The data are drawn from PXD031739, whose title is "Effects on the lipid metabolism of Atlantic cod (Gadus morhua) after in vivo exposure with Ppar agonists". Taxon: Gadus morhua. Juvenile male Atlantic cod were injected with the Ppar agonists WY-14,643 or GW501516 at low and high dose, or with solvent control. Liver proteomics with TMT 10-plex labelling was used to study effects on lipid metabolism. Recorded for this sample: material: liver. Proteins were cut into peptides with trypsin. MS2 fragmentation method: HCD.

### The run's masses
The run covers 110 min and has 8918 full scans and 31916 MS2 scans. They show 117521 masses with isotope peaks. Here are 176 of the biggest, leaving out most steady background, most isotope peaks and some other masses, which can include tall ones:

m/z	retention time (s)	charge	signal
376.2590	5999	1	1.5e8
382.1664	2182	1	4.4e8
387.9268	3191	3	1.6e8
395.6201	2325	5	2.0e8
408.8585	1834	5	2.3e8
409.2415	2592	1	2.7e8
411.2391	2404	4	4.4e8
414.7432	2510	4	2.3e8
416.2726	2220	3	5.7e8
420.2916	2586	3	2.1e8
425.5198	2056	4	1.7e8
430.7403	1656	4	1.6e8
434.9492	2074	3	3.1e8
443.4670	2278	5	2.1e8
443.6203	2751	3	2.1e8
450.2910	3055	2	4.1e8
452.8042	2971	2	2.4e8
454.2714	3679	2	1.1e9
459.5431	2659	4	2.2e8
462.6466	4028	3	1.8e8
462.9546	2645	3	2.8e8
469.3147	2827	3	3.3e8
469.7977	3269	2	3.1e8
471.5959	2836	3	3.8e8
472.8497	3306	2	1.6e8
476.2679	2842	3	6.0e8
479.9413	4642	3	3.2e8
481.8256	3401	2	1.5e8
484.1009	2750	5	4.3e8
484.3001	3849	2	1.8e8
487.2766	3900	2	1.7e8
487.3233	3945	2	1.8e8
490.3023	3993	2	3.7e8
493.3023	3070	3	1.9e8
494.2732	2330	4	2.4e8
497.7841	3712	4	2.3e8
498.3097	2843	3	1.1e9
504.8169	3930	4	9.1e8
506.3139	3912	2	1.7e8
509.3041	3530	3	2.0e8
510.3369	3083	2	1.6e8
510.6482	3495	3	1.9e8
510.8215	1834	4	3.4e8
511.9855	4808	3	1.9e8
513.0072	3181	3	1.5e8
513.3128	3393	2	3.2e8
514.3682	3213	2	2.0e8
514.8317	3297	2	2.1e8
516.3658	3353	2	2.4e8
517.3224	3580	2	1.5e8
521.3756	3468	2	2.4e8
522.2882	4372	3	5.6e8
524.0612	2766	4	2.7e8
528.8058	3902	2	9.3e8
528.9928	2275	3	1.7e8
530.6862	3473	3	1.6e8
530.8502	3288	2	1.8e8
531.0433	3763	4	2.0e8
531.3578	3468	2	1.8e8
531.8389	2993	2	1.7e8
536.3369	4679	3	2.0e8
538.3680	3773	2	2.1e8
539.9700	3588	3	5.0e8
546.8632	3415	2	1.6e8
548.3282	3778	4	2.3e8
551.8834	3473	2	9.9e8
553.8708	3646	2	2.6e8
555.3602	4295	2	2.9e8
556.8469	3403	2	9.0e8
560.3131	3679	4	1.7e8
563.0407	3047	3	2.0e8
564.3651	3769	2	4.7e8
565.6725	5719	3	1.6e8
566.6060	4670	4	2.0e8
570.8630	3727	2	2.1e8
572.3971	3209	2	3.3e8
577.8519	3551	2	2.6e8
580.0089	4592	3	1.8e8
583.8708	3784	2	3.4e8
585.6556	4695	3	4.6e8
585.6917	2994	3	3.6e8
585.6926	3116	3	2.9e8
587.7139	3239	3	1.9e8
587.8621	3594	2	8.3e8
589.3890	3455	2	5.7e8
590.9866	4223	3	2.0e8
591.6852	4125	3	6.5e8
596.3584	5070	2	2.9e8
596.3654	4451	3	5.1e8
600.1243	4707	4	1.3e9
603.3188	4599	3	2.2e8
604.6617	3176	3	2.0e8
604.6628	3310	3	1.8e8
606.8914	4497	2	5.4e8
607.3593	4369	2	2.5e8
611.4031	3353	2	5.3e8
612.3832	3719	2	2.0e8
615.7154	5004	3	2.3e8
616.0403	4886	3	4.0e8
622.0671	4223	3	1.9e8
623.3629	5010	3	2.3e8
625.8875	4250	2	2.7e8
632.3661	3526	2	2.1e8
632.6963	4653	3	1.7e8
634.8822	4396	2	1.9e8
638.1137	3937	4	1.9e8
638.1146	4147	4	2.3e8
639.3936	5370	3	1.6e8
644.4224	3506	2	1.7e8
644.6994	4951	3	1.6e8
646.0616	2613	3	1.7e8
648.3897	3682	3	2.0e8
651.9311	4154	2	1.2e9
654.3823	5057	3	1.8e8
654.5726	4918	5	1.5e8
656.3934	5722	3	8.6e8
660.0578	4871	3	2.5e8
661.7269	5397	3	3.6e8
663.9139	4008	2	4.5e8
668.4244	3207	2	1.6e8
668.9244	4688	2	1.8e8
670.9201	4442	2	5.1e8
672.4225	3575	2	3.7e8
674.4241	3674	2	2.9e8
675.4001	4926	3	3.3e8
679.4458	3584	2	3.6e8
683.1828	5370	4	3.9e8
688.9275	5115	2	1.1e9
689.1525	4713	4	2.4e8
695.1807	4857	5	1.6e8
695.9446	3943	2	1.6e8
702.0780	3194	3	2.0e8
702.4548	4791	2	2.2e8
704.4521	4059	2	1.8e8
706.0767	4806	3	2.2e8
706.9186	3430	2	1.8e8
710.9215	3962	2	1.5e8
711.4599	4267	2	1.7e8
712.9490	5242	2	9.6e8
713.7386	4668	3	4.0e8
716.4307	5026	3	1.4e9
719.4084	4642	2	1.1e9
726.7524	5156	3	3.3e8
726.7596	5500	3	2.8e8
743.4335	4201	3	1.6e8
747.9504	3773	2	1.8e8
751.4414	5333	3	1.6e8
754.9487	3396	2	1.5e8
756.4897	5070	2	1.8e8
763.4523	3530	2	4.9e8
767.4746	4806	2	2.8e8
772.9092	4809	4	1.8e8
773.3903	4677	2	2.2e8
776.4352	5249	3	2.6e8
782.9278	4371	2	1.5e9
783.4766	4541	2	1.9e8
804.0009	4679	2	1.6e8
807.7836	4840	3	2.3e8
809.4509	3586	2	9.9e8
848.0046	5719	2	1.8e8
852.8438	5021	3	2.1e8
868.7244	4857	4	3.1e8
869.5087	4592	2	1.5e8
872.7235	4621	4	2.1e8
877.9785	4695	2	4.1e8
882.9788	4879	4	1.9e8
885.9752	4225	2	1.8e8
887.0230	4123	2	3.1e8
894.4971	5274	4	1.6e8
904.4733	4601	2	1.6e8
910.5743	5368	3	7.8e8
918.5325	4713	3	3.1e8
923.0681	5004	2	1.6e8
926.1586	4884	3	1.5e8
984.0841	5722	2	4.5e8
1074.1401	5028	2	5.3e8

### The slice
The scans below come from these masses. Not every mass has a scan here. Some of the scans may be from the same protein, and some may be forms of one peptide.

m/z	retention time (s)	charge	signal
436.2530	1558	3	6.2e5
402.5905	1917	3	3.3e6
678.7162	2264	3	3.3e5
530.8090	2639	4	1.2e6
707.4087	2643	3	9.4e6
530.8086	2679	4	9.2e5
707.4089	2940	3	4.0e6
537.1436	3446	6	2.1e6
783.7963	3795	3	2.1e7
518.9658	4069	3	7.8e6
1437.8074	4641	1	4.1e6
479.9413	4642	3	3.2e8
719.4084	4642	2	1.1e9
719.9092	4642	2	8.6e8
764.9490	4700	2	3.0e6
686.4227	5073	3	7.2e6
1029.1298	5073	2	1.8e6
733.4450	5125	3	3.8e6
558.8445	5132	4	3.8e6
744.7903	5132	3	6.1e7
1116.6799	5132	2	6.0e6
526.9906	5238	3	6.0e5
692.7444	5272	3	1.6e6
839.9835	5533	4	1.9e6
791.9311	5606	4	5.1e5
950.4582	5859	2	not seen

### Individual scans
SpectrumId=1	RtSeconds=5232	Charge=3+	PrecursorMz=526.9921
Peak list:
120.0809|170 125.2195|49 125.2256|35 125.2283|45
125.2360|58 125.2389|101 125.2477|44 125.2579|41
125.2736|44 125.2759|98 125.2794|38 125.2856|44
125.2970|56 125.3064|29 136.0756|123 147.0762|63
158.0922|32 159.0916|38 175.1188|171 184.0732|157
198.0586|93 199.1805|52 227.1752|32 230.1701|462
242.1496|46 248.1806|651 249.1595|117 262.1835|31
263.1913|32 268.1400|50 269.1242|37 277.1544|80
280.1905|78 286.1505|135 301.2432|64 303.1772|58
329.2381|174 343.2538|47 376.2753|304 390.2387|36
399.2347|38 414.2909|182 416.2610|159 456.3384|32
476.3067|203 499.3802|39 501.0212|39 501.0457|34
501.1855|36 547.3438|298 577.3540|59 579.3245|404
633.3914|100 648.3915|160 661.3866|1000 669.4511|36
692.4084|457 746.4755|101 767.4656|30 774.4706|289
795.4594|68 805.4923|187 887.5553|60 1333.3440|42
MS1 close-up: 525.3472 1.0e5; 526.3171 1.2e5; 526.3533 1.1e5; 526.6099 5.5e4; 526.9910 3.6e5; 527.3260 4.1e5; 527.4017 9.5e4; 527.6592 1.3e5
What it could be:
- [+229.1629]-VFANILLYIQR, 99%
Protein: Eukaryotic translation initiation factor 3 subunit L (EIF3L, A0A8C4Z871)
Marked peaks: 661.3866 b4, 230.1701 tag ion, 692.4084 y5, 579.3245 y4, 547.3438 b3, 774.4706 b5, 476.3067 b2, 805.4923 y6, 329.2381 b1, 175.1188 y1, 120.0809 imm(F), 416.2610 y3, 286.1505 y2-NH3, 136.0756 imm(Y), 249.1595 internal LY-CO, 746.4755 a5, 633.3914 a4, 277.1544 internal LY, 301.2432 a1, 887.5553 b6, 303.1772 y2, 199.1805 internal IL-CO, 242.1496 internal IQ, 399.2347 y3-NH3, 390.2387 internal LLY, 227.1752 internal IL, 158.0922 y1-NH3

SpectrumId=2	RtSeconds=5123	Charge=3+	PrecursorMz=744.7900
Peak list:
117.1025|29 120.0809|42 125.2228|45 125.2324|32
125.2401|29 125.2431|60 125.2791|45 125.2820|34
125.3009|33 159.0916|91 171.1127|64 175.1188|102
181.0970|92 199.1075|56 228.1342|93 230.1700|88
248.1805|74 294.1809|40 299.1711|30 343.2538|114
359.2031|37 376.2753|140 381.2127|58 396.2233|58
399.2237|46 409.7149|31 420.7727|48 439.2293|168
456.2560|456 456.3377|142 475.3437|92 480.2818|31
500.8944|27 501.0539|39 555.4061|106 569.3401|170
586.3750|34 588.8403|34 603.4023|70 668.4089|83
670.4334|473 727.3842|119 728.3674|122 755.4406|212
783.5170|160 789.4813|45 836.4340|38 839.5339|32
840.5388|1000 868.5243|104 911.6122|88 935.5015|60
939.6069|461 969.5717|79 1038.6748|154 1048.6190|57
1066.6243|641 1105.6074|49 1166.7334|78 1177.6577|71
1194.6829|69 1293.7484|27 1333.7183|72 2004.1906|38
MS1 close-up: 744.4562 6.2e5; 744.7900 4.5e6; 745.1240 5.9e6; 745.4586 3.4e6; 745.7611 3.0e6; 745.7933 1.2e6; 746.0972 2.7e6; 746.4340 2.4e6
What it could be:
- [+229.1629]-LIVDLGVVQPTLSVLPPSR, 99%
Protein: Ig-like domain-containing protein (A0A8C5BA37)
Marked peaks: 840.5388 b6, 1066.6243 y10, 670.4334 b4, 939.6069 b7, 456.2560 y4, 755.4406 y7, 569.3401 y5, 439.2293 y4-NH3, 783.5170 b5, 1038.6748 b8, 456.3377 b2, 343.2538 b1, 555.4061 b3, 868.5243 y8, 175.1188 y1, 228.1342 internal VQ, 181.0970 internal PT-H2O, 911.6122 a7, 230.1700 tag ion, 668.4089 y6, 969.5717 y9, 1166.7334 b9, 1177.6577 y11-NH3, 1194.6829 y11, 171.1127 internal LG, 1048.6190 y10-H2O, 199.1075 internal PT, 399.2237 internal PTLS, 359.2031 y3, 588.8403 y11-H2O++, 1293.7484 y12

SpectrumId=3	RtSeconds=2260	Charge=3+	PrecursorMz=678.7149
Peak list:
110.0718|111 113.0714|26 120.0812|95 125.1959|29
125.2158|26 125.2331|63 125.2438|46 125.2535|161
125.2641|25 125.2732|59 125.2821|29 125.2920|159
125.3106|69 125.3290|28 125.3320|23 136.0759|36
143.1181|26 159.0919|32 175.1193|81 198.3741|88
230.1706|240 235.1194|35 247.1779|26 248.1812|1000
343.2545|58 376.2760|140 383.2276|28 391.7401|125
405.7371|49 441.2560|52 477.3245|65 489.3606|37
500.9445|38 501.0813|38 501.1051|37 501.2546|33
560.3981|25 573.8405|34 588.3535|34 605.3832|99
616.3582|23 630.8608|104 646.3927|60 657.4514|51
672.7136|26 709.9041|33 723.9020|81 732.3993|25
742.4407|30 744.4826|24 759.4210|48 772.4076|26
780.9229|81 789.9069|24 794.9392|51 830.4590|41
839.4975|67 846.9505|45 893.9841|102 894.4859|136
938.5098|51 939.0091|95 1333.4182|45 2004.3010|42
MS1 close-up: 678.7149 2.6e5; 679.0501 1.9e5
What it could be: none found

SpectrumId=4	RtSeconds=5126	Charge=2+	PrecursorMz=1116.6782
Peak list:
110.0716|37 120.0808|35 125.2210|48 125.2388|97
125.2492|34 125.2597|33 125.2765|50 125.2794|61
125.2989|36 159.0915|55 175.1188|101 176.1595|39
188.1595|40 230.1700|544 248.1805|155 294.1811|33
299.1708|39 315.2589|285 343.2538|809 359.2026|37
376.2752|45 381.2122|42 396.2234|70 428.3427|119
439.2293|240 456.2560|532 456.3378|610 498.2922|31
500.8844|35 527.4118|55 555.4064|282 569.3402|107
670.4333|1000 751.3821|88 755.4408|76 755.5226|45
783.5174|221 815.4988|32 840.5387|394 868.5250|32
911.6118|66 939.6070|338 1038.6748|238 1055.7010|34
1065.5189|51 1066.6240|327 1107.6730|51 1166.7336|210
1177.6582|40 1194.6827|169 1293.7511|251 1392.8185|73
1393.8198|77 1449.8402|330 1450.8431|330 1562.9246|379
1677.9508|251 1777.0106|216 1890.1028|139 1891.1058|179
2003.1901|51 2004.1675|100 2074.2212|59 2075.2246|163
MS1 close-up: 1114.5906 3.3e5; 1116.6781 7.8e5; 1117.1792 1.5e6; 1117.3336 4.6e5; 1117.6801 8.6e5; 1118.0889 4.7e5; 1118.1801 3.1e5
Same neutral mass as scan 2, in a different charge state and at about the same time. Recurring here: that scan's y3, y4, y5, y7, y8, y10, y11 and y12.
What it could be:
- [+229.1629]-LIVDLGVVQPTLSVLPPSR, 99%
Protein: Ig-like domain-containing protein (A0A8C5BA37)
Marked peaks: 670.4333 b4, 343.2538 b1, 456.3378 b2, 230.1700 tag ion, 456.2560 y4, 840.5387 b6, 1562.9246 y15, 939.6070 b7, 1450.8431 y14 isotope, 1449.8402 y14, 1066.6240 y10, 315.2589 a1, 555.4064 b3, 1293.7511 y12, 1677.9508 y16, 439.2293 y4-NH3, 1038.6748 b8, 783.5174 b5, 1777.0106 y17, 1166.7336 b9, 1891.1058 y18 isotope, 1194.6827 y11, 1890.1028 y18, 428.3427 a2, 569.3402 y5, 175.1188 y1, 1393.8198 y13 isotope, 755.4408 y7, 1392.8185 y13, 911.6118 a7, 527.4118 a3, 1107.6730 p-H2O++, 755.5226 a5, 1177.6582 y11-NH3, 359.2026 y3, 868.5250 y8, 498.2922 internal PTLSV

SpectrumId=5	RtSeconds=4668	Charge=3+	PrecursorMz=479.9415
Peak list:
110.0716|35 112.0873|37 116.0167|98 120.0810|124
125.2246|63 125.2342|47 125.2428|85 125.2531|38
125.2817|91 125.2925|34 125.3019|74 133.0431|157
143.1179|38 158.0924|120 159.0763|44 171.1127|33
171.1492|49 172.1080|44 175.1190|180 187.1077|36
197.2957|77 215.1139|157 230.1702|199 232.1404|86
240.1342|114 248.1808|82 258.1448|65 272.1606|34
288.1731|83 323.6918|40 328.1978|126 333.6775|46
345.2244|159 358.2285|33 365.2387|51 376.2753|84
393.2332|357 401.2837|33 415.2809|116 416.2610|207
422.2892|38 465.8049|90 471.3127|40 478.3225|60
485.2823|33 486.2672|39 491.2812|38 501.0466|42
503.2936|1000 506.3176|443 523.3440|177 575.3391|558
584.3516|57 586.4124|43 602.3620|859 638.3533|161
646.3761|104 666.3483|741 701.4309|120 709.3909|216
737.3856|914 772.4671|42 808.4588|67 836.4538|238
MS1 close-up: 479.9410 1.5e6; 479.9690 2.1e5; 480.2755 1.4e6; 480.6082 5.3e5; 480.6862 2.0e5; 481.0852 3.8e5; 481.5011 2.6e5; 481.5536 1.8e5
What it could be:
- [+229.1629]-YLC[+57.0215]AVVSALGR, 99%
Protein: Hemoglobin subunit beta-1 (hbb1, P84610) (or a close relative)
Marked peaks: 503.2936 y5, 737.3856 b4, 602.3620 y6, 666.3483 b3, 506.3176 b2, 393.2332 b1, 836.4538 b5, 709.3909 a4, 416.2610 y4, 230.1702 tag ion, 175.1190 y1, 638.3533 a3, 345.2244 y3, 215.1139 y2-NH3, 133.0431 imm(C(cam)), 328.1978 y3-NH3, 158.0924 y1-NH3, 701.4309 y7, 240.1342 internal VSA-H2O, 232.1404 y2, 808.4588 a5, 258.1448 internal VSA, 478.3225 a2, 584.3516 y6-H2O, 365.2387 a1, 159.0763 internal SA, 772.4671 y8, 486.2672 y5-NH3, 143.1179 internal AV-CO, 112.0873 imm(R-NH3), 187.1077 internal VS, 272.1606 internal SAL, 171.1127 internal AV, 485.2823 y5-H2O

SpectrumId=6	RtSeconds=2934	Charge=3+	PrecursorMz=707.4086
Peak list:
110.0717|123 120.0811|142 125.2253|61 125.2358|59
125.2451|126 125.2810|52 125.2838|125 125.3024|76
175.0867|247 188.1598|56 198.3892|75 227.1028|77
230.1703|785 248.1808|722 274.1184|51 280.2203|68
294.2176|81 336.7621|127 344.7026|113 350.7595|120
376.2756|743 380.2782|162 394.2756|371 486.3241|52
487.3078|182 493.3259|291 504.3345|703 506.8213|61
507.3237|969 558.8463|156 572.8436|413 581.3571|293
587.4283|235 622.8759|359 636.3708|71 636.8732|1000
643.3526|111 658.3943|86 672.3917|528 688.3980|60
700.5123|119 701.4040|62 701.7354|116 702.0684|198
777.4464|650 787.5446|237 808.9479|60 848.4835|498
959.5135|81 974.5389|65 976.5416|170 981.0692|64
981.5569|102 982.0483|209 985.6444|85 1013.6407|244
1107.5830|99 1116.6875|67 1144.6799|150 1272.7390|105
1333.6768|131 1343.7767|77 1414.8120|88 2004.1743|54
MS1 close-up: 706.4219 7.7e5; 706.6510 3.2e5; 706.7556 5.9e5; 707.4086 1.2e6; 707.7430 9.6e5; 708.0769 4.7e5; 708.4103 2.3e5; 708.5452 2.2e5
What it could be:
- [+229.1629]-K[+229.1629]LSPEMQAAW[+15.9949]QK[+229.1629], 99%
Protein: Hemoglobin subunit beta-1 (hbb1, P84610) (or a close relative)
Marked peaks: 636.8732 b7++, 507.3237 b5++, 230.1703 tag ion, 376.2756 y1, 504.3345 y2, 777.4464 y4, 672.3917 b8++, 848.4835 y5, 572.8436 b6++, 394.2756 b3++, 1013.6407 b5, 787.5446 b3, 587.4283 b1, 702.0684 p-NH3+++ isotope, 487.3078 y2-NH3, 976.5416 y6, 1144.6799 b6, 1333.6768 y9, 350.7595 b2++, 700.5123 b2, 701.7354 p-NH3+++, 1272.7390 b7, 1107.5830 y7, 1414.8120 b9, 985.6444 a5, 294.2176 b1++, 959.5135 y6-NH3, 227.1028 internal PE, 1343.7767 b8, 1116.6875 a6, 701.4040 p-H2O+++, 808.9479 b10++, 688.3980 y3-H2O, 486.3241 y2-H2O, 274.1184 internal AW[+15.9949]

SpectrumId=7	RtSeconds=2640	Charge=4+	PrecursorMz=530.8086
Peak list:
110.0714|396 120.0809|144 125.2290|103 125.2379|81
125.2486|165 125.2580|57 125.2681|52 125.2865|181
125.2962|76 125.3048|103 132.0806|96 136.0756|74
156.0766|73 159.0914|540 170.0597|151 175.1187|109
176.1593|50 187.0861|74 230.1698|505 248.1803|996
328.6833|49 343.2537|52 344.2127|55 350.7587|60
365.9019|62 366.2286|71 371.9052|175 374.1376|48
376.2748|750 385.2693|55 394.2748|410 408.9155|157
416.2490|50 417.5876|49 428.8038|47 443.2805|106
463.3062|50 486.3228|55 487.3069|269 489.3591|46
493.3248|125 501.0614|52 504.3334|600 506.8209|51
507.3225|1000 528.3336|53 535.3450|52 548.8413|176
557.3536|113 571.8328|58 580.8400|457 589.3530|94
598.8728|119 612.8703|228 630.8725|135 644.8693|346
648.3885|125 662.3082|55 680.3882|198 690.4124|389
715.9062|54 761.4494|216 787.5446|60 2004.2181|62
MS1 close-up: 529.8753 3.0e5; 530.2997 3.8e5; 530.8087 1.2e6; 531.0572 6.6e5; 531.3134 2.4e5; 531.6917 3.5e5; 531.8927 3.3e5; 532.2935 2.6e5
Same neutral mass as scan 6, in a different charge state, but 5 min earlier. A modification may sit on another residue here, which would move the fragments between the two sites. Shared peaks include that scan's b2++, b3, b3++, b5++, y1 and y2.
What it could be:
- [+229.1629]-K[+229.1629]LSPEM[+15.9949]QAAWQK[+229.1629], 99%
Protein: Hemoglobin subunit beta-1 (hbb1, P84610) (or a close relative)
Marked peaks: 507.3225 b5++, 376.2748 y1, 504.3334 y2, 159.0914 imm(W), 230.1698 tag ion, 580.8400 b6++, 394.2748 b3++, 690.4124 y3, 644.8693 b7++, 487.3069 y2-NH3, 761.4494 y4, 680.3882 b8++, 787.5446 b3, 350.7587 b2++, 571.8328 b6-H2O++, 385.2693 b3-H2O++, 486.3228 y2-H2O, 715.9062 b9++, 374.1376 internal PEM[+15.9949]

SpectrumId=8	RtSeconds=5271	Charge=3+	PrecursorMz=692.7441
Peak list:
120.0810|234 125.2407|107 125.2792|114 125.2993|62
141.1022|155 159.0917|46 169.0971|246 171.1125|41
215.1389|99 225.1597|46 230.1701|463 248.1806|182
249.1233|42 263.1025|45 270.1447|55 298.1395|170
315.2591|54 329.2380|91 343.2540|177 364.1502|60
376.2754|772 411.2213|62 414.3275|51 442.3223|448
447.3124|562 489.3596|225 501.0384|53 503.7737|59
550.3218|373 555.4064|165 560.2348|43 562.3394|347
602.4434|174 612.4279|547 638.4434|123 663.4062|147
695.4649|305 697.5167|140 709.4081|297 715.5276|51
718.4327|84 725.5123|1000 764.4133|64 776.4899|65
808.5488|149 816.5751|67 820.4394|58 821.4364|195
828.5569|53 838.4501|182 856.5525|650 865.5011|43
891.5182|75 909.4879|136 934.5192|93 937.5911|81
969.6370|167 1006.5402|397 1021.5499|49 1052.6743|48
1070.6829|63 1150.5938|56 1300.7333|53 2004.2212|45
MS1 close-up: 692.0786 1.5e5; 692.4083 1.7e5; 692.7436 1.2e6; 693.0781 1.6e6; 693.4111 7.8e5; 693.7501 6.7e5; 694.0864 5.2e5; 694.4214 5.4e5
What it could be:
- [+229.1629]-LVIGLMLTPAEFDAK[+229.1629], 99%
Protein: Annexin (ANXA6, A0A8C5AJ65)
Marked peaks: 725.5123 b5, 376.2754 y1, 856.5525 b6, 447.3124 y2, 612.4279 b4, 230.1701 tag ion, 442.3223 b2, 1006.5402 y7, 562.3394 y3, 709.4081 y4, 169.0971 internal PA, 120.0810 imm(F), 838.4501 y5, 343.2540 b1, 298.1395 internal PAE, 969.6370 b7, 555.4064 b3, 141.1022 internal PA-CO, 697.5167 a5, 909.4879 y6, 215.1389 internal LT, 1070.6829 b8, 503.7737 y7++, 820.4394 y5-H2O, 270.1447 internal TPA, 315.2591 a1, 828.5569 a6, 414.3275 a2, 1052.6743 b8-H2O, 263.1025 internal FD, 560.2348 internal PAEFD, 171.1125 internal IG

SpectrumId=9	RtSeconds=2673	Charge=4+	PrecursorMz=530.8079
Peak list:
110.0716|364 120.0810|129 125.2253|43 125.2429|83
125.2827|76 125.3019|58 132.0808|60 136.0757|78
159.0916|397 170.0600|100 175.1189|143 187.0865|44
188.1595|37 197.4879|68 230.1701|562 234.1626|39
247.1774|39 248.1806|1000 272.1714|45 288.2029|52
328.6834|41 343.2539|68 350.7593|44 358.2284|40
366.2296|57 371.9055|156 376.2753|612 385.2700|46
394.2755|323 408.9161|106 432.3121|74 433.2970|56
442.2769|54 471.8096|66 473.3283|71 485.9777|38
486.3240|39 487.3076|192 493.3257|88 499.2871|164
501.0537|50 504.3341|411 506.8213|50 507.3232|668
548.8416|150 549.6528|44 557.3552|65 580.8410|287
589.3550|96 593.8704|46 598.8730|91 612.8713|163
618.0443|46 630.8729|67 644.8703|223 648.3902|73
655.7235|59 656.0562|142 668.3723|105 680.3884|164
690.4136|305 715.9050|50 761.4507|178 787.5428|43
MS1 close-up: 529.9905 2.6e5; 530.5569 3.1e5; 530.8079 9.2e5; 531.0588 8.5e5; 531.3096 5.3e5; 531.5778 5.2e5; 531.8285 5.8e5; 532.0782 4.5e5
The same neutral mass as scan 6, in a different charge state, but 4 min earlier. A modification may sit on another residue here, which would move the fragments between the two sites. Shared peaks include scan 6's b2++, b3, b3++, b5++, y1 and y2.
What it could be:
- [+229.1629]-K[+229.1629]LSPEM[+15.9949]QAAWQK[+229.1629], 99%
Protein: Hemoglobin subunit beta-1 (hbb1, P84610) (or a close relative)
Marked peaks: 507.3232 b5++, 376.2753 y1, 230.1701 tag ion, 504.3341 y2, 159.0916 imm(W), 394.2755 b3++, 690.4136 y3, 580.8410 b6++, 644.8703 b7++, 487.3076 y2-NH3, 761.4507 y4, 680.3884 b8++, 715.9050 b9++, 385.2700 b3-H2O++, 350.7593 b2++, 787.5428 b3, 486.3240 y2-H2O

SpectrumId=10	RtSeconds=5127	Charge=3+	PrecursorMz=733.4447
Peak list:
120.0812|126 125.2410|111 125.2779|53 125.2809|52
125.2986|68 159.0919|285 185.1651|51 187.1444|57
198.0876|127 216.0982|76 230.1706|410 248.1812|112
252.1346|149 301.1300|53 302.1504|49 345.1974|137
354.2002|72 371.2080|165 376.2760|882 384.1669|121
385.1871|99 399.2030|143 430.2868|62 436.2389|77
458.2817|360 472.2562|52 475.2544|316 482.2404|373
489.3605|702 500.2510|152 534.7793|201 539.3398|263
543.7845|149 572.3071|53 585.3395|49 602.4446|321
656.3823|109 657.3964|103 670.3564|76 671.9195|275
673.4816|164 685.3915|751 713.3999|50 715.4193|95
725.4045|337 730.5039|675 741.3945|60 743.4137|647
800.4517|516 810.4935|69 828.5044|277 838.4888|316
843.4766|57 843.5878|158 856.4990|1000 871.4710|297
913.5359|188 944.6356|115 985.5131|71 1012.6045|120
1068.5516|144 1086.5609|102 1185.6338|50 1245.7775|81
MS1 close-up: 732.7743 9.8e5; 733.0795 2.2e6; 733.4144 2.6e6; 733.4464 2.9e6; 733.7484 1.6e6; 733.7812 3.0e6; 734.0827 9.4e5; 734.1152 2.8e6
What it could be:
- [+229.1629]-DLPTSLPPGFTIGAILK[+229.1629], 99%
Protein: hydroxymethylbilane synthase (hmbs, A0A8C5CJM0)
Marked peaks: 856.4990 b6, 376.2760 y1, 489.3605 y2, 730.5039 y5, 743.4137 b5, 230.1706 tag ion, 458.2817 b2, 725.4045 b5-H2O, 602.4446 y3, 838.4888 b6-H2O, 828.5044 a6, 671.9195 y11++, 673.4816 y4, 843.5878 y6, 500.2510 internal PPGFT, 252.1346 internal PPG, 399.2030 internal PPGF, 345.1974 b1, 120.0812 imm(F), 944.6356 y7, 656.3823 b4, 715.4193 a5, 1245.7775 y10, 430.2868 a2, 302.1504 internal PGF

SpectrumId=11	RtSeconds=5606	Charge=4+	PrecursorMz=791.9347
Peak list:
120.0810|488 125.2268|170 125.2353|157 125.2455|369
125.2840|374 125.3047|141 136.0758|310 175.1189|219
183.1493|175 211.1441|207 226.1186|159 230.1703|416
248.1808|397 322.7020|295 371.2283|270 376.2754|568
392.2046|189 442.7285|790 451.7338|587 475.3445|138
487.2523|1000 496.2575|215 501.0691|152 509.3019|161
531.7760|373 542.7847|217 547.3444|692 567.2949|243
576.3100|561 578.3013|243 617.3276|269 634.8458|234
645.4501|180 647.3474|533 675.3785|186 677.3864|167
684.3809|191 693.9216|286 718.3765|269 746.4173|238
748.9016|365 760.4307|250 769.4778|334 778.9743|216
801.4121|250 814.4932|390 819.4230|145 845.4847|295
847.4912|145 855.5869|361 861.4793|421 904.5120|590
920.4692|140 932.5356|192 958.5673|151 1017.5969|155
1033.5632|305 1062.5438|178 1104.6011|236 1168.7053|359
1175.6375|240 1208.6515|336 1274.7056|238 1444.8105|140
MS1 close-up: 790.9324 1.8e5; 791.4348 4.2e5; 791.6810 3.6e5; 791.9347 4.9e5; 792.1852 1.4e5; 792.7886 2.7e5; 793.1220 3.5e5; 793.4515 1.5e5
What it could be:
- [+229.1629]-MAAGGTTTAAAATATAAVAVVAATATIAGTATAR selected as M+2, 90%
Protein: Eukaryotic translation initiation factor 3 subunit L (EIF3L, A0A8C4Z871)
Marked peaks: 576.3100 y6, 647.3474 y7, 861.4793 y9, 230.1703 tag ion, 1033.5632 y11, 718.3765 b6, 617.3276 b5, 760.4307 y8, 801.4121 b7-H2O, 1175.6375 y13, 1274.7056 y14, 1104.6011 y12, 175.1189 y1, 1062.5438 b10, 819.4230 b7, 1444.8105 y16, 920.4692 b8

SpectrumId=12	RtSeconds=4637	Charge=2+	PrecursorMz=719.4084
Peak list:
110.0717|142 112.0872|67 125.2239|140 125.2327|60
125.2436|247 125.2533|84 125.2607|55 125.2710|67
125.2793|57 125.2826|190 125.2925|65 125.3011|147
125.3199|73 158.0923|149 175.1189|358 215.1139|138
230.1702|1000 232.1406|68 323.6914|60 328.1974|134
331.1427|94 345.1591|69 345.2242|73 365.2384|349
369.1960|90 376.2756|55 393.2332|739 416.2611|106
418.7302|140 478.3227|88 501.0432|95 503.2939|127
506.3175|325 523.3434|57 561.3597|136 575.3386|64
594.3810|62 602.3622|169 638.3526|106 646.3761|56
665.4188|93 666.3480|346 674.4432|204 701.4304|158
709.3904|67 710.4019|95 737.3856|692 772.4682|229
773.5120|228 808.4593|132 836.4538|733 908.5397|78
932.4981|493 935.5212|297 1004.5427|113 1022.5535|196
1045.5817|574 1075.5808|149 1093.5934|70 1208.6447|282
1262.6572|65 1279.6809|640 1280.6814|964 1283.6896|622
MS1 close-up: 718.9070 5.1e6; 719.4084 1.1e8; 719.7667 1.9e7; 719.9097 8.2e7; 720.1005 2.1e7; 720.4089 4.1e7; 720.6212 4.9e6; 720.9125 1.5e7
The same neutral mass as scan 5, in a different charge state. Shared peaks include that scan's y1, y2, y3, y4, y5, y6, y7 and y8.
What it could be:
- [+229.1629]-YLC[+57.0215]AVVSALGR, 99%
Protein: Hemoglobin subunit beta-1 (hbb1, P84610) (or a close relative)
Marked peaks: 230.1702 tag ion, 393.2332 b1, 836.4538 b5, 737.3856 b4, 1045.5817 y10, 932.4981 y9, 175.1189 y1, 365.2384 a1, 666.3480 b3, 506.3175 b2, 935.5212 b6, 772.4682 y8, 1022.5535 b7, 602.3622 y6, 701.4304 y7, 158.0923 y1-NH3, 1075.5808 b8-H2O, 215.1139 y2-NH3, 328.1974 y3-NH3, 808.4593 a5, 503.2939 y5, 1004.5427 b7-H2O, 638.3526 a3, 416.2611 y4, 710.4019 p-H2O++, 331.1427 internal C[+57.0215]AV, 478.3227 a2, 345.2242 y3, 1093.5934 b8, 345.1591 internal LC[+57.0215]A, 232.1406 y2, 709.3904 a4, 112.0872 imm(R-NH3)

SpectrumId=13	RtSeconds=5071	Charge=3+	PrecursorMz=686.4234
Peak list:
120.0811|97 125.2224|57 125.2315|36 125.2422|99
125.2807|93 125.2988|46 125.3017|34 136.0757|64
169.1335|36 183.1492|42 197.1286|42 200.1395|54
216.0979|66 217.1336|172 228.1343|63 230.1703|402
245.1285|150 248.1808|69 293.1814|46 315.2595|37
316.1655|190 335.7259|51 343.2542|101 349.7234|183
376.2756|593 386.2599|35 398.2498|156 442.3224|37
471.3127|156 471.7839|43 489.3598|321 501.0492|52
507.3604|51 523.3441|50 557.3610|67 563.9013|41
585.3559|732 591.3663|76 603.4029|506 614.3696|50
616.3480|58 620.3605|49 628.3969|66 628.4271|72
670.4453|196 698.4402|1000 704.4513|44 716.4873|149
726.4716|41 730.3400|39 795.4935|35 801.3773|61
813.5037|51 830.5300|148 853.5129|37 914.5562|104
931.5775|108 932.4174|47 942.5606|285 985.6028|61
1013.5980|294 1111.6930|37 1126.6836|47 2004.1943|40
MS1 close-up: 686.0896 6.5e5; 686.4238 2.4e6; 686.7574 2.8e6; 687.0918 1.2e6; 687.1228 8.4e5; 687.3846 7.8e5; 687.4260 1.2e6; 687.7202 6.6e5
What it could be:
- [+229.1629]-LQNLPFALTNLNLK[+229.1629], 99%
Protein: Scribble planar cell polarity protein (SCRIB, A0A8C5BKM5)
Marked peaks: 698.4402 b4, 585.3559 b3, 376.2756 y1, 603.4029 y3, 230.1703 tag ion, 489.3598 y2, 1013.5980 b7, 942.5606 b6, 670.4453 a4, 316.1655 internal PFA, 217.1336 internal PF-CO, 471.3127 b2, 245.1285 internal PF, 716.4873 y4, 830.5300 y5, 931.5775 y6, 914.5562 y6-NH3, 343.2542 b1, 120.0811 imm(F), 557.3610 a3, 216.0979 internal TN, 228.1343 internal NL, 985.6028 a7, 200.1395 internal NL-CO, 813.5037 y5-NH3, 1126.6836 b8, 315.2595 a1, 795.4935 b5

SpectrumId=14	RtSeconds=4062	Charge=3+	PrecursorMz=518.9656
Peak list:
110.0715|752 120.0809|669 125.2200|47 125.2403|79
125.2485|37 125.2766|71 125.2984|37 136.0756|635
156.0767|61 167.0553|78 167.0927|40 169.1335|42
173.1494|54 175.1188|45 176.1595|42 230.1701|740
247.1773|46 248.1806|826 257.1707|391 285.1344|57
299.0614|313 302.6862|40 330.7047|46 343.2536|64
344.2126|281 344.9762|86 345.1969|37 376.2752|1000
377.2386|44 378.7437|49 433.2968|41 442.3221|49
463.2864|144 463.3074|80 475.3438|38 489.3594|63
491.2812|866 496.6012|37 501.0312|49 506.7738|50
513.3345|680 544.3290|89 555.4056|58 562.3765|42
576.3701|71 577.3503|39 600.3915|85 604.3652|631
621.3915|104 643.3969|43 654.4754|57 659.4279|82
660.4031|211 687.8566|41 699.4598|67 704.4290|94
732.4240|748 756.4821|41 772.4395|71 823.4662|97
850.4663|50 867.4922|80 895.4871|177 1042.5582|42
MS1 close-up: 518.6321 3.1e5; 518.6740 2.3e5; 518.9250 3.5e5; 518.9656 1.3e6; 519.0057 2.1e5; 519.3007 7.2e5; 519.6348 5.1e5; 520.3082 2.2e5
What it could be:
- [+229.1629]-NFLQYFHK[+229.1629], 99%
Protein: Eukaryotic translation initiation factor 3 subunit L (EIF3L, A0A8C4Z871)
Marked peaks: 376.2752 y1, 491.2812 b2, 110.0715 imm(H), 732.4240 b4, 230.1701 tag ion, 513.3345 y2, 120.0809 imm(F), 136.0756 imm(Y), 604.3652 b3, 257.1707 y2++, 344.2126 b1, 660.4031 y3, 895.4871 b5, 463.2864 a2, 823.4662 y4, 704.4290 a4, 867.4922 a5, 576.3701 a3, 285.1344 internal FH, 330.7047 y3++, 1042.5582 b6

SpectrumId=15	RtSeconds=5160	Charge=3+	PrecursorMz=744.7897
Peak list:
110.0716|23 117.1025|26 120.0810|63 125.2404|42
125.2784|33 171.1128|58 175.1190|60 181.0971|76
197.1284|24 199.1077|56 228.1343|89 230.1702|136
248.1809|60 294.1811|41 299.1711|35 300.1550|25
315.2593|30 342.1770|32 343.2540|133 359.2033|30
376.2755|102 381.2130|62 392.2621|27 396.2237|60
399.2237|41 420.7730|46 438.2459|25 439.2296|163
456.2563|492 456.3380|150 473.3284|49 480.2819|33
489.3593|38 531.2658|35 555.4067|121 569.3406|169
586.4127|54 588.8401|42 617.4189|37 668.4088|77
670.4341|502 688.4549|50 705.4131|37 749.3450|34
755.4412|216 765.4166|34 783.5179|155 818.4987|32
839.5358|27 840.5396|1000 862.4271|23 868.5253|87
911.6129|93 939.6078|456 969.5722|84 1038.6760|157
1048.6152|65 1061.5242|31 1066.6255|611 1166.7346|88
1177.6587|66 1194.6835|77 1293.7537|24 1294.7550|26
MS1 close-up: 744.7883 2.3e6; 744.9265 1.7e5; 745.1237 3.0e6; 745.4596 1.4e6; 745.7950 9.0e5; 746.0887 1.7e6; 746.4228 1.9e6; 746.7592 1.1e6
Same precursor as scan 2. Shared peaks include that scan's y5, y6, y7, y8, y9, y10, y11 and y12.
What it could be:
- [+229.1629]-LIVDLGVVQPTLSVLPPSR, 99%
Protein: Ig-like domain-containing protein (A0A8C5BA37)
Marked peaks: 840.5396 b6, 1066.6255 y10, 670.4341 b4, 456.2563 y4, 939.6078 b7, 755.4412 y7, 569.3406 y5, 439.2296 y4-NH3, 1038.6760 b8, 783.5179 b5, 456.3380 b2, 230.1702 tag ion, 343.2540 b1, 555.4067 b3, 911.6129 a7, 228.1343 internal VQ, 1166.7346 b9, 868.5253 y8, 969.5722 y9, 1194.6835 y11, 668.4088 y6, 181.0971 internal PT-H2O, 1177.6587 y11-NH3, 1048.6152 y10-H2O, 175.1190 y1, 171.1128 internal LG, 199.1077 internal PT, 588.8401 y11-H2O++, 399.2237 internal PTLS, 342.1770 y3-NH3, 315.2593 a1, 359.2033 y3, 1294.7550 y12 isotope, 438.2459 y4-H2O, 1293.7537 y12

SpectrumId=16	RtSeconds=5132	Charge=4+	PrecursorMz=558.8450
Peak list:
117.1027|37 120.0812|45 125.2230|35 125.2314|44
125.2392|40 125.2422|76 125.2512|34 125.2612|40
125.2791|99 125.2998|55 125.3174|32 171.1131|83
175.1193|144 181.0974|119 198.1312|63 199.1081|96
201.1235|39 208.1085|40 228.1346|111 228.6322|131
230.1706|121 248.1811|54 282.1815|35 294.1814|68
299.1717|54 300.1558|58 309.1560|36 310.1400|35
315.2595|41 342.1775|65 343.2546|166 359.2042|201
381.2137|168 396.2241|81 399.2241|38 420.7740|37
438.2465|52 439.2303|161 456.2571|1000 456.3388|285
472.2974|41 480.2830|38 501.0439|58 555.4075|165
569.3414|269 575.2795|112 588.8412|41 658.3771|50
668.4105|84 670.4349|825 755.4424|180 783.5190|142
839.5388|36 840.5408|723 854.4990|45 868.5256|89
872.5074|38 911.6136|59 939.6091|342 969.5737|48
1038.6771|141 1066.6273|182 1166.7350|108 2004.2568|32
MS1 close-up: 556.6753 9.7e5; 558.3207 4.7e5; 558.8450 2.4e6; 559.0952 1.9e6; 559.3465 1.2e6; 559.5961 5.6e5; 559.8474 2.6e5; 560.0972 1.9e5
Same neutral mass as scan 2, in a different charge state and at about the same time. Shared peaks include scan 2's y3, y4, y5, y6, y7, y8, y9 and y10.
What it could be:
- [+229.1629]-LIVDLGVVQPTLSVLPPSR, 99%
Protein: Ig-like domain-containing protein (A0A8C5BA37)
Marked peaks: 456.2571 y4, 670.4349 b4, 840.5408 b6, 939.6091 b7, 456.3388 b2, 569.3414 y5, 359.2042 y3, 1066.6273 y10, 755.4424 y7, 343.2546 b1, 555.4075 b3, 439.2303 y4-NH3, 175.1193 y1, 783.5190 b5, 1038.6771 b8, 228.6322 y4++, 230.1706 tag ion, 181.0974 internal PT-H2O, 228.1346 internal VQ, 1166.7350 b9, 199.1081 internal PT, 868.5256 y8, 668.4105 y6, 171.1131 internal LG, 342.1775 y3-NH3, 911.6136 a7, 438.2465 y4-H2O, 969.5737 y9, 588.8412 y11-H2O++, 315.2595 a1, 201.1235 internal LS, 399.2241 internal PTLS

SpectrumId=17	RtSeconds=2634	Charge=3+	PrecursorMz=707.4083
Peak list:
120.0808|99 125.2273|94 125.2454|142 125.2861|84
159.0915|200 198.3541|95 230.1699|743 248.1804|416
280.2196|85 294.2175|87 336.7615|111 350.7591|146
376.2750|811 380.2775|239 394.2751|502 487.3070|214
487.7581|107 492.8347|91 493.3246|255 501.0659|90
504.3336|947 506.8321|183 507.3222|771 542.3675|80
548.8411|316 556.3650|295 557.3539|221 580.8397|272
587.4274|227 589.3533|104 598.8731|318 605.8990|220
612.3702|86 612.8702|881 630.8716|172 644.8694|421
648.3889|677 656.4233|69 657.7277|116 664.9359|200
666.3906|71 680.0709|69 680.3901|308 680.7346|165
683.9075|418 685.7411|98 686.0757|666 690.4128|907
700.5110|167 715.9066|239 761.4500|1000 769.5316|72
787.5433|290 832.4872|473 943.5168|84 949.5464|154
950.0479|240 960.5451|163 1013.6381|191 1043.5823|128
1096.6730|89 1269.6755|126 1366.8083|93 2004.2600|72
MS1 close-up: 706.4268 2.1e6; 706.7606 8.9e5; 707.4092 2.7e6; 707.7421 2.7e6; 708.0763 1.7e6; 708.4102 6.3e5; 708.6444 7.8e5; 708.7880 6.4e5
Same neutral mass as scan 9, in a different charge state. The peaks in common include that scan's b6++, b7++, b8++, b9++, y1, y2, y3 and y4.
What it could be:
- [+229.1629]-K[+229.1629]LSPEM[+15.9949]QAAWQK[+229.1629], 99%
Protein: Hemoglobin subunit beta-1 (hbb1, P84610) (or a close relative)
Marked peaks: 761.4500 y4, 504.3336 y2, 690.4128 y3, 376.2750 y1, 507.3222 b5++, 230.1699 tag ion, 686.0757 p-CH4SO+++, 394.2751 b3++, 832.4872 y5, 644.8694 b7++, 680.3901 b8++, 787.5433 b3, 580.8397 b6++, 715.9066 b9++, 587.4274 b1, 487.3070 y2-NH3, 159.0915 imm(W), 1013.6381 b5, 700.5110 b2, 960.5451 y6, 350.7591 b2++, 1043.5823 y7-CH4SO, 1269.6755 y9-CH4SO, 1366.8083 b9-CH4SO, 1096.6730 b6-CH4SO, 294.2175 b1++, 943.5168 y6-NH3, 769.5316 b3-H2O

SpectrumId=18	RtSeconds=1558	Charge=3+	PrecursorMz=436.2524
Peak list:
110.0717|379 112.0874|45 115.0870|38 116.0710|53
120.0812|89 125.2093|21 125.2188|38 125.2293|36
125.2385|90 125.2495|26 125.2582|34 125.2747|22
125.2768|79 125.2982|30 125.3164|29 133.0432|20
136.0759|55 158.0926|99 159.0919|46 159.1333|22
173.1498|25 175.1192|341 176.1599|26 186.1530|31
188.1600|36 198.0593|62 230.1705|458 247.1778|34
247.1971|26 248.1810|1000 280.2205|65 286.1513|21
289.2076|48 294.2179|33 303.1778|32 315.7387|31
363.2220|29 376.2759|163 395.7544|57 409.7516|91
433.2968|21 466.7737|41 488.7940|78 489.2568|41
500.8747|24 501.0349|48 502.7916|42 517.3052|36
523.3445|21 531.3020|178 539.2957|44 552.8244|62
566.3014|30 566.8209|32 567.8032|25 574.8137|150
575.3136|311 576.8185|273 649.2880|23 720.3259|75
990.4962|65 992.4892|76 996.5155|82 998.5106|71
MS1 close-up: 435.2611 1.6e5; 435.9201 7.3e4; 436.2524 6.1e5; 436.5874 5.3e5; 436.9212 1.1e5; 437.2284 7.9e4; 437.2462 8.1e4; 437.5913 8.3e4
What it could be:
- [+229.1629]-K[+229.1629]AC[+57.0215]WGAR, 99%
Protein: Cytochrome c oxidase assembly factor 6 (LOC115542871, A0A8C4ZU83)
Marked peaks: 230.1705 tag ion, 175.1192 y1, 531.3020 b5++, 158.0926 y1-NH3, 409.7516 b3++, 720.3259 y6, 159.0919 imm(W), 112.0874 imm(R-NH3), 502.7916 b4++, 489.2568 y4, 294.2179 b1++, 566.8209 b6++, 303.1778 y3, 649.2880 y5, 286.1513 y3-NH3, 133.0432 imm(C(cam))

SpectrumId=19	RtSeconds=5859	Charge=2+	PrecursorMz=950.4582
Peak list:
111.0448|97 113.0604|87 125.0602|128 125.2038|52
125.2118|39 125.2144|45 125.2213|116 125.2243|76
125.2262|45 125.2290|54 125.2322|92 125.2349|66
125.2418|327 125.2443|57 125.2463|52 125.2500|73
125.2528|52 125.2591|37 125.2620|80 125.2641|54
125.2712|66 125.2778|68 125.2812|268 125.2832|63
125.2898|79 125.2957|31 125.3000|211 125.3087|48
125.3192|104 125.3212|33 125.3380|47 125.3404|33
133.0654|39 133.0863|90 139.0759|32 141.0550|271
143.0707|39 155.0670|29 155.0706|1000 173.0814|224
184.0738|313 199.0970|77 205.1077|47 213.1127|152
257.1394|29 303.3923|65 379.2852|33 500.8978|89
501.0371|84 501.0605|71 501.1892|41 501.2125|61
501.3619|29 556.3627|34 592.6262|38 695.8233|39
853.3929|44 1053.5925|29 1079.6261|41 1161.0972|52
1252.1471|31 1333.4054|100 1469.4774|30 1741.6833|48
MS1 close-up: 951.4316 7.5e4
What it could be: unidentified

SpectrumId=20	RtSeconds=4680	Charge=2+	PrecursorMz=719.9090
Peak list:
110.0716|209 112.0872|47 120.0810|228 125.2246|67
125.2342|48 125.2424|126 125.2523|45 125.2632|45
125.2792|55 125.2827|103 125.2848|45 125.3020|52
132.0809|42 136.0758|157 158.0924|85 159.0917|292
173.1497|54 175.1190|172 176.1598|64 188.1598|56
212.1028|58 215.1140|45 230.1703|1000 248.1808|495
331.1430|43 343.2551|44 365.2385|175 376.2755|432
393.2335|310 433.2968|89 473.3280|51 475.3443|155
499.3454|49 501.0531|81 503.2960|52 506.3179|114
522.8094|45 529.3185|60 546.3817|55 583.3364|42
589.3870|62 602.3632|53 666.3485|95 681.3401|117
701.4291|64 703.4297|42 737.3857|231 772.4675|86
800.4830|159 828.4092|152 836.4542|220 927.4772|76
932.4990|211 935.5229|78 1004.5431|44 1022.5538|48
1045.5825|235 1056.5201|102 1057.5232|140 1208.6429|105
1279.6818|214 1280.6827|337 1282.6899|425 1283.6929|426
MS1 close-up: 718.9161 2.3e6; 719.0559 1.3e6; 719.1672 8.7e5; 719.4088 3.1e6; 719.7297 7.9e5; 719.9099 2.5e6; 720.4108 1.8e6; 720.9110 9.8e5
What it could be:
- [+229.1629]-YLC[+57.0215]AVVSALGR selected as M+1, 99%
Protein: Hemoglobin subunit beta-1 (hbb1, P84610) (or a close relative)
Marked peaks: 230.1703 tag ion, 393.2335 b1, 1045.5825 y10, 737.3857 b4, 836.4542 b5, 932.4990 y9, 365.2385 a1, 175.1190 y1, 136.0758 imm(Y), 506.3179 b2, 666.3485 b3, 772.4675 y8, 158.0924 y1-NH3, 935.5229 b6, 701.4291 y7, 602.3632 y6, 503.2960 y5, 1022.5538 b7, 112.0872 imm(R-NH3), 215.1140 y2-NH3, 1004.5431 b7-H2O, 331.1430 internal C[+57.0215]AV

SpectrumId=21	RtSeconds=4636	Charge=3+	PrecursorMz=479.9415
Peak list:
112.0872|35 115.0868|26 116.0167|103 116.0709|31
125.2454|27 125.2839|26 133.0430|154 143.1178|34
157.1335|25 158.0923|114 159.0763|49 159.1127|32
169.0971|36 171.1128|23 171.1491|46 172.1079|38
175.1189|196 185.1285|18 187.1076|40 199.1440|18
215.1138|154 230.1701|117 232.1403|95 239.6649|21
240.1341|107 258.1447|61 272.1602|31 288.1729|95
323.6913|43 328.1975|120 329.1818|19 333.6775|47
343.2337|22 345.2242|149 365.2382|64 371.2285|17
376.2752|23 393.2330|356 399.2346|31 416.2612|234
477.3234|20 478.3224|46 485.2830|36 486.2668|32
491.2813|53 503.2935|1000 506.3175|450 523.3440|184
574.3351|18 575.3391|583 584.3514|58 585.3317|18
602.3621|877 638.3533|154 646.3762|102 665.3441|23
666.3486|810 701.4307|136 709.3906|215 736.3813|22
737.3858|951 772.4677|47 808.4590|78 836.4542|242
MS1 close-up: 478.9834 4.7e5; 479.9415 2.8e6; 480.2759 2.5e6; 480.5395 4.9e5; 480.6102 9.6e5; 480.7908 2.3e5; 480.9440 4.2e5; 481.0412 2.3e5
Same precursor as scan 5. The peaks in common include scan 5's y1, y2, y3, y4, y5, y6, y7 and y8.
What it could be:
- [+229.1629]-YLC[+57.0215]AVVSALGR, 99%
Protein: Hemoglobin subunit beta-1 (hbb1, P84610) (or a close relative)
Marked peaks: 503.2935 y5, 737.3858 b4, 602.3621 y6, 666.3486 b3, 506.3175 b2, 393.2330 b1, 836.4542 b5, 416.2612 y4, 709.3906 a4, 175.1189 y1, 638.3533 a3, 133.0430 imm(C(cam)), 215.1138 y2-NH3, 345.2242 y3, 701.4307 y7, 328.1975 y3-NH3, 230.1701 tag ion, 158.0923 y1-NH3, 240.1341 internal VSA-H2O, 232.1403 y2, 808.4590 a5, 365.2382 a1, 258.1447 internal VSA, 584.3514 y6-H2O, 159.0763 internal SA, 772.4677 y8, 171.1491 internal VV-CO, 478.3224 a2, 187.1076 internal VS, 485.2830 y5-H2O, 169.0971 internal VS-H2O, 112.0872 imm(R-NH3), 143.1178 internal AV-CO, 486.2668 y5-NH3, 159.1127 internal VS-CO, 399.2346 y4-NH3, 272.1602 internal SAL, 157.1335 internal AL-CO, 171.1128 internal AV, 329.1818 internal SALG, 185.1285 internal AL, 199.1440 internal VV, 585.3317 y6-NH3, 371.2285 internal VSAL

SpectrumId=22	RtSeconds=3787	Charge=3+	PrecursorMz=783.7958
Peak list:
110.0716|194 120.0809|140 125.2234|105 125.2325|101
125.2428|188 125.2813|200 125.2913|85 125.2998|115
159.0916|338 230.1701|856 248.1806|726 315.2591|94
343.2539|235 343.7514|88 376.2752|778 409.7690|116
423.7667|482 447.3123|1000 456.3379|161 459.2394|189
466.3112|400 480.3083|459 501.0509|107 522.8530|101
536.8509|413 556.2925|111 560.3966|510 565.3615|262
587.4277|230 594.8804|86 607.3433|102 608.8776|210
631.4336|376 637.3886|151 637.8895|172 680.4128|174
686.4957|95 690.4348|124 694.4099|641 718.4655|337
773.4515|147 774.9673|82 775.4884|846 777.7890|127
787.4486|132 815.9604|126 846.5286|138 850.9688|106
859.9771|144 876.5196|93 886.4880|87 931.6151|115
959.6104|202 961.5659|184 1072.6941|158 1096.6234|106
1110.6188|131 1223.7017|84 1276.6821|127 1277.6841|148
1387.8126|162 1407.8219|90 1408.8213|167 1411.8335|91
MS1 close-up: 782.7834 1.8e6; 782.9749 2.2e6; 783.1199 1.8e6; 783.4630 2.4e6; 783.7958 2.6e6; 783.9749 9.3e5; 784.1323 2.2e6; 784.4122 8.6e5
What it could be: not identified

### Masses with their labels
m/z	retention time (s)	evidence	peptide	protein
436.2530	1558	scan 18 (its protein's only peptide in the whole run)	[+229.1629]-K[+229.1629]AC[+57.0215]WGAR	Cytochrome c oxidase assembly factor 6 (A0A8C4ZU83) (rests on one peptide)
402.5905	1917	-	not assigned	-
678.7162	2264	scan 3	not assigned	-
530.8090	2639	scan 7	[+229.1629]-K[+229.1629]LSPEM[+15.9949]QAAWQK[+229.1629]	hbb1 (or a close relative)
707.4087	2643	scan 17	[+229.1629]-K[+229.1629]LSPEM[+15.9949]QAAWQK[+229.1629]	hbb1 (or a close relative)
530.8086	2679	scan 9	[+229.1629]-K[+229.1629]LSPEM[+15.9949]QAAWQK[+229.1629]	hbb1 (or a close relative)
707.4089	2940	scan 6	[+229.1629]-K[+229.1629]LSPEMQAAW[+15.9949]QK[+229.1629]	hbb1 (or a close relative)
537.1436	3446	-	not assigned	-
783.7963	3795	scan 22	not assigned	-
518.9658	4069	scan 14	[+229.1629]-NFLQYFHK[+229.1629]	EIF3L
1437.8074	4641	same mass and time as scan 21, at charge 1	[+229.1629]-YLC[+57.0215]AVVSALGR	hbb1 (or a close relative)
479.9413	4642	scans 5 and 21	[+229.1629]-YLC[+57.0215]AVVSALGR	hbb1 (or a close relative)
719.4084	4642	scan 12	[+229.1629]-YLC[+57.0215]AVVSALGR	hbb1 (or a close relative)
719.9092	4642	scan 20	[+229.1629]-YLC[+57.0215]AVVSALGR selected as M+1	hbb1 (or a close relative)
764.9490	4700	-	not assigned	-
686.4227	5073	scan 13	[+229.1629]-LQNLPFALTNLNLK[+229.1629]	SCRIB
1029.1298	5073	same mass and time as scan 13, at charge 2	[+229.1629]-LQNLPFALTNLNLK[+229.1629]	SCRIB
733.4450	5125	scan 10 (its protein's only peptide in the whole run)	[+229.1629]-DLPTSLPPGFTIGAILK[+229.1629]	hmbs (rests on one peptide)
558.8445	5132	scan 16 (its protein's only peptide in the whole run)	[+229.1629]-LIVDLGVVQPTLSVLPPSR	Ig-like domain-containing protein (A0A8C5BA37) (rests on one peptide)
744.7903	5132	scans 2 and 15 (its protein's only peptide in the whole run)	[+229.1629]-LIVDLGVVQPTLSVLPPSR	Ig-like domain-containing protein (A0A8C5BA37) (rests on one peptide)
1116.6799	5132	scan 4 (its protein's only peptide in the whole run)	[+229.1629]-LIVDLGVVQPTLSVLPPSR	Ig-like domain-containing protein (A0A8C5BA37) (rests on one peptide)
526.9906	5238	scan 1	[+229.1629]-VFANILLYIQR	EIF3L
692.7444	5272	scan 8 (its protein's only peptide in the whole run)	[+229.1629]-LVIGLMLTPAEFDAK[+229.1629]	ANXA6 (rests on one peptide)
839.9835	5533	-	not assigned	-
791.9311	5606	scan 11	[+229.1629]-MAAGGTTTAAAATATAAVAVVAATATIAGTATAR selected as M+2	EIF3L
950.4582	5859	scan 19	not assigned	-

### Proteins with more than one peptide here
- Scans 1, 11 and 14: 3 peptides of Eukaryotic translation initiation factor 3 subunit L (EIF3L, A0A8C4Z871). These scans cover residues 51-58, 332-342 and 557-590 of its 590 residues.
- Scans 5, 6, 7, 9, 12, 17, 20 and 21: 2 peptides of Hemoglobin subunit beta-1 (hbb1, P84610). These scans cover residues 122-144 of its 147 residues.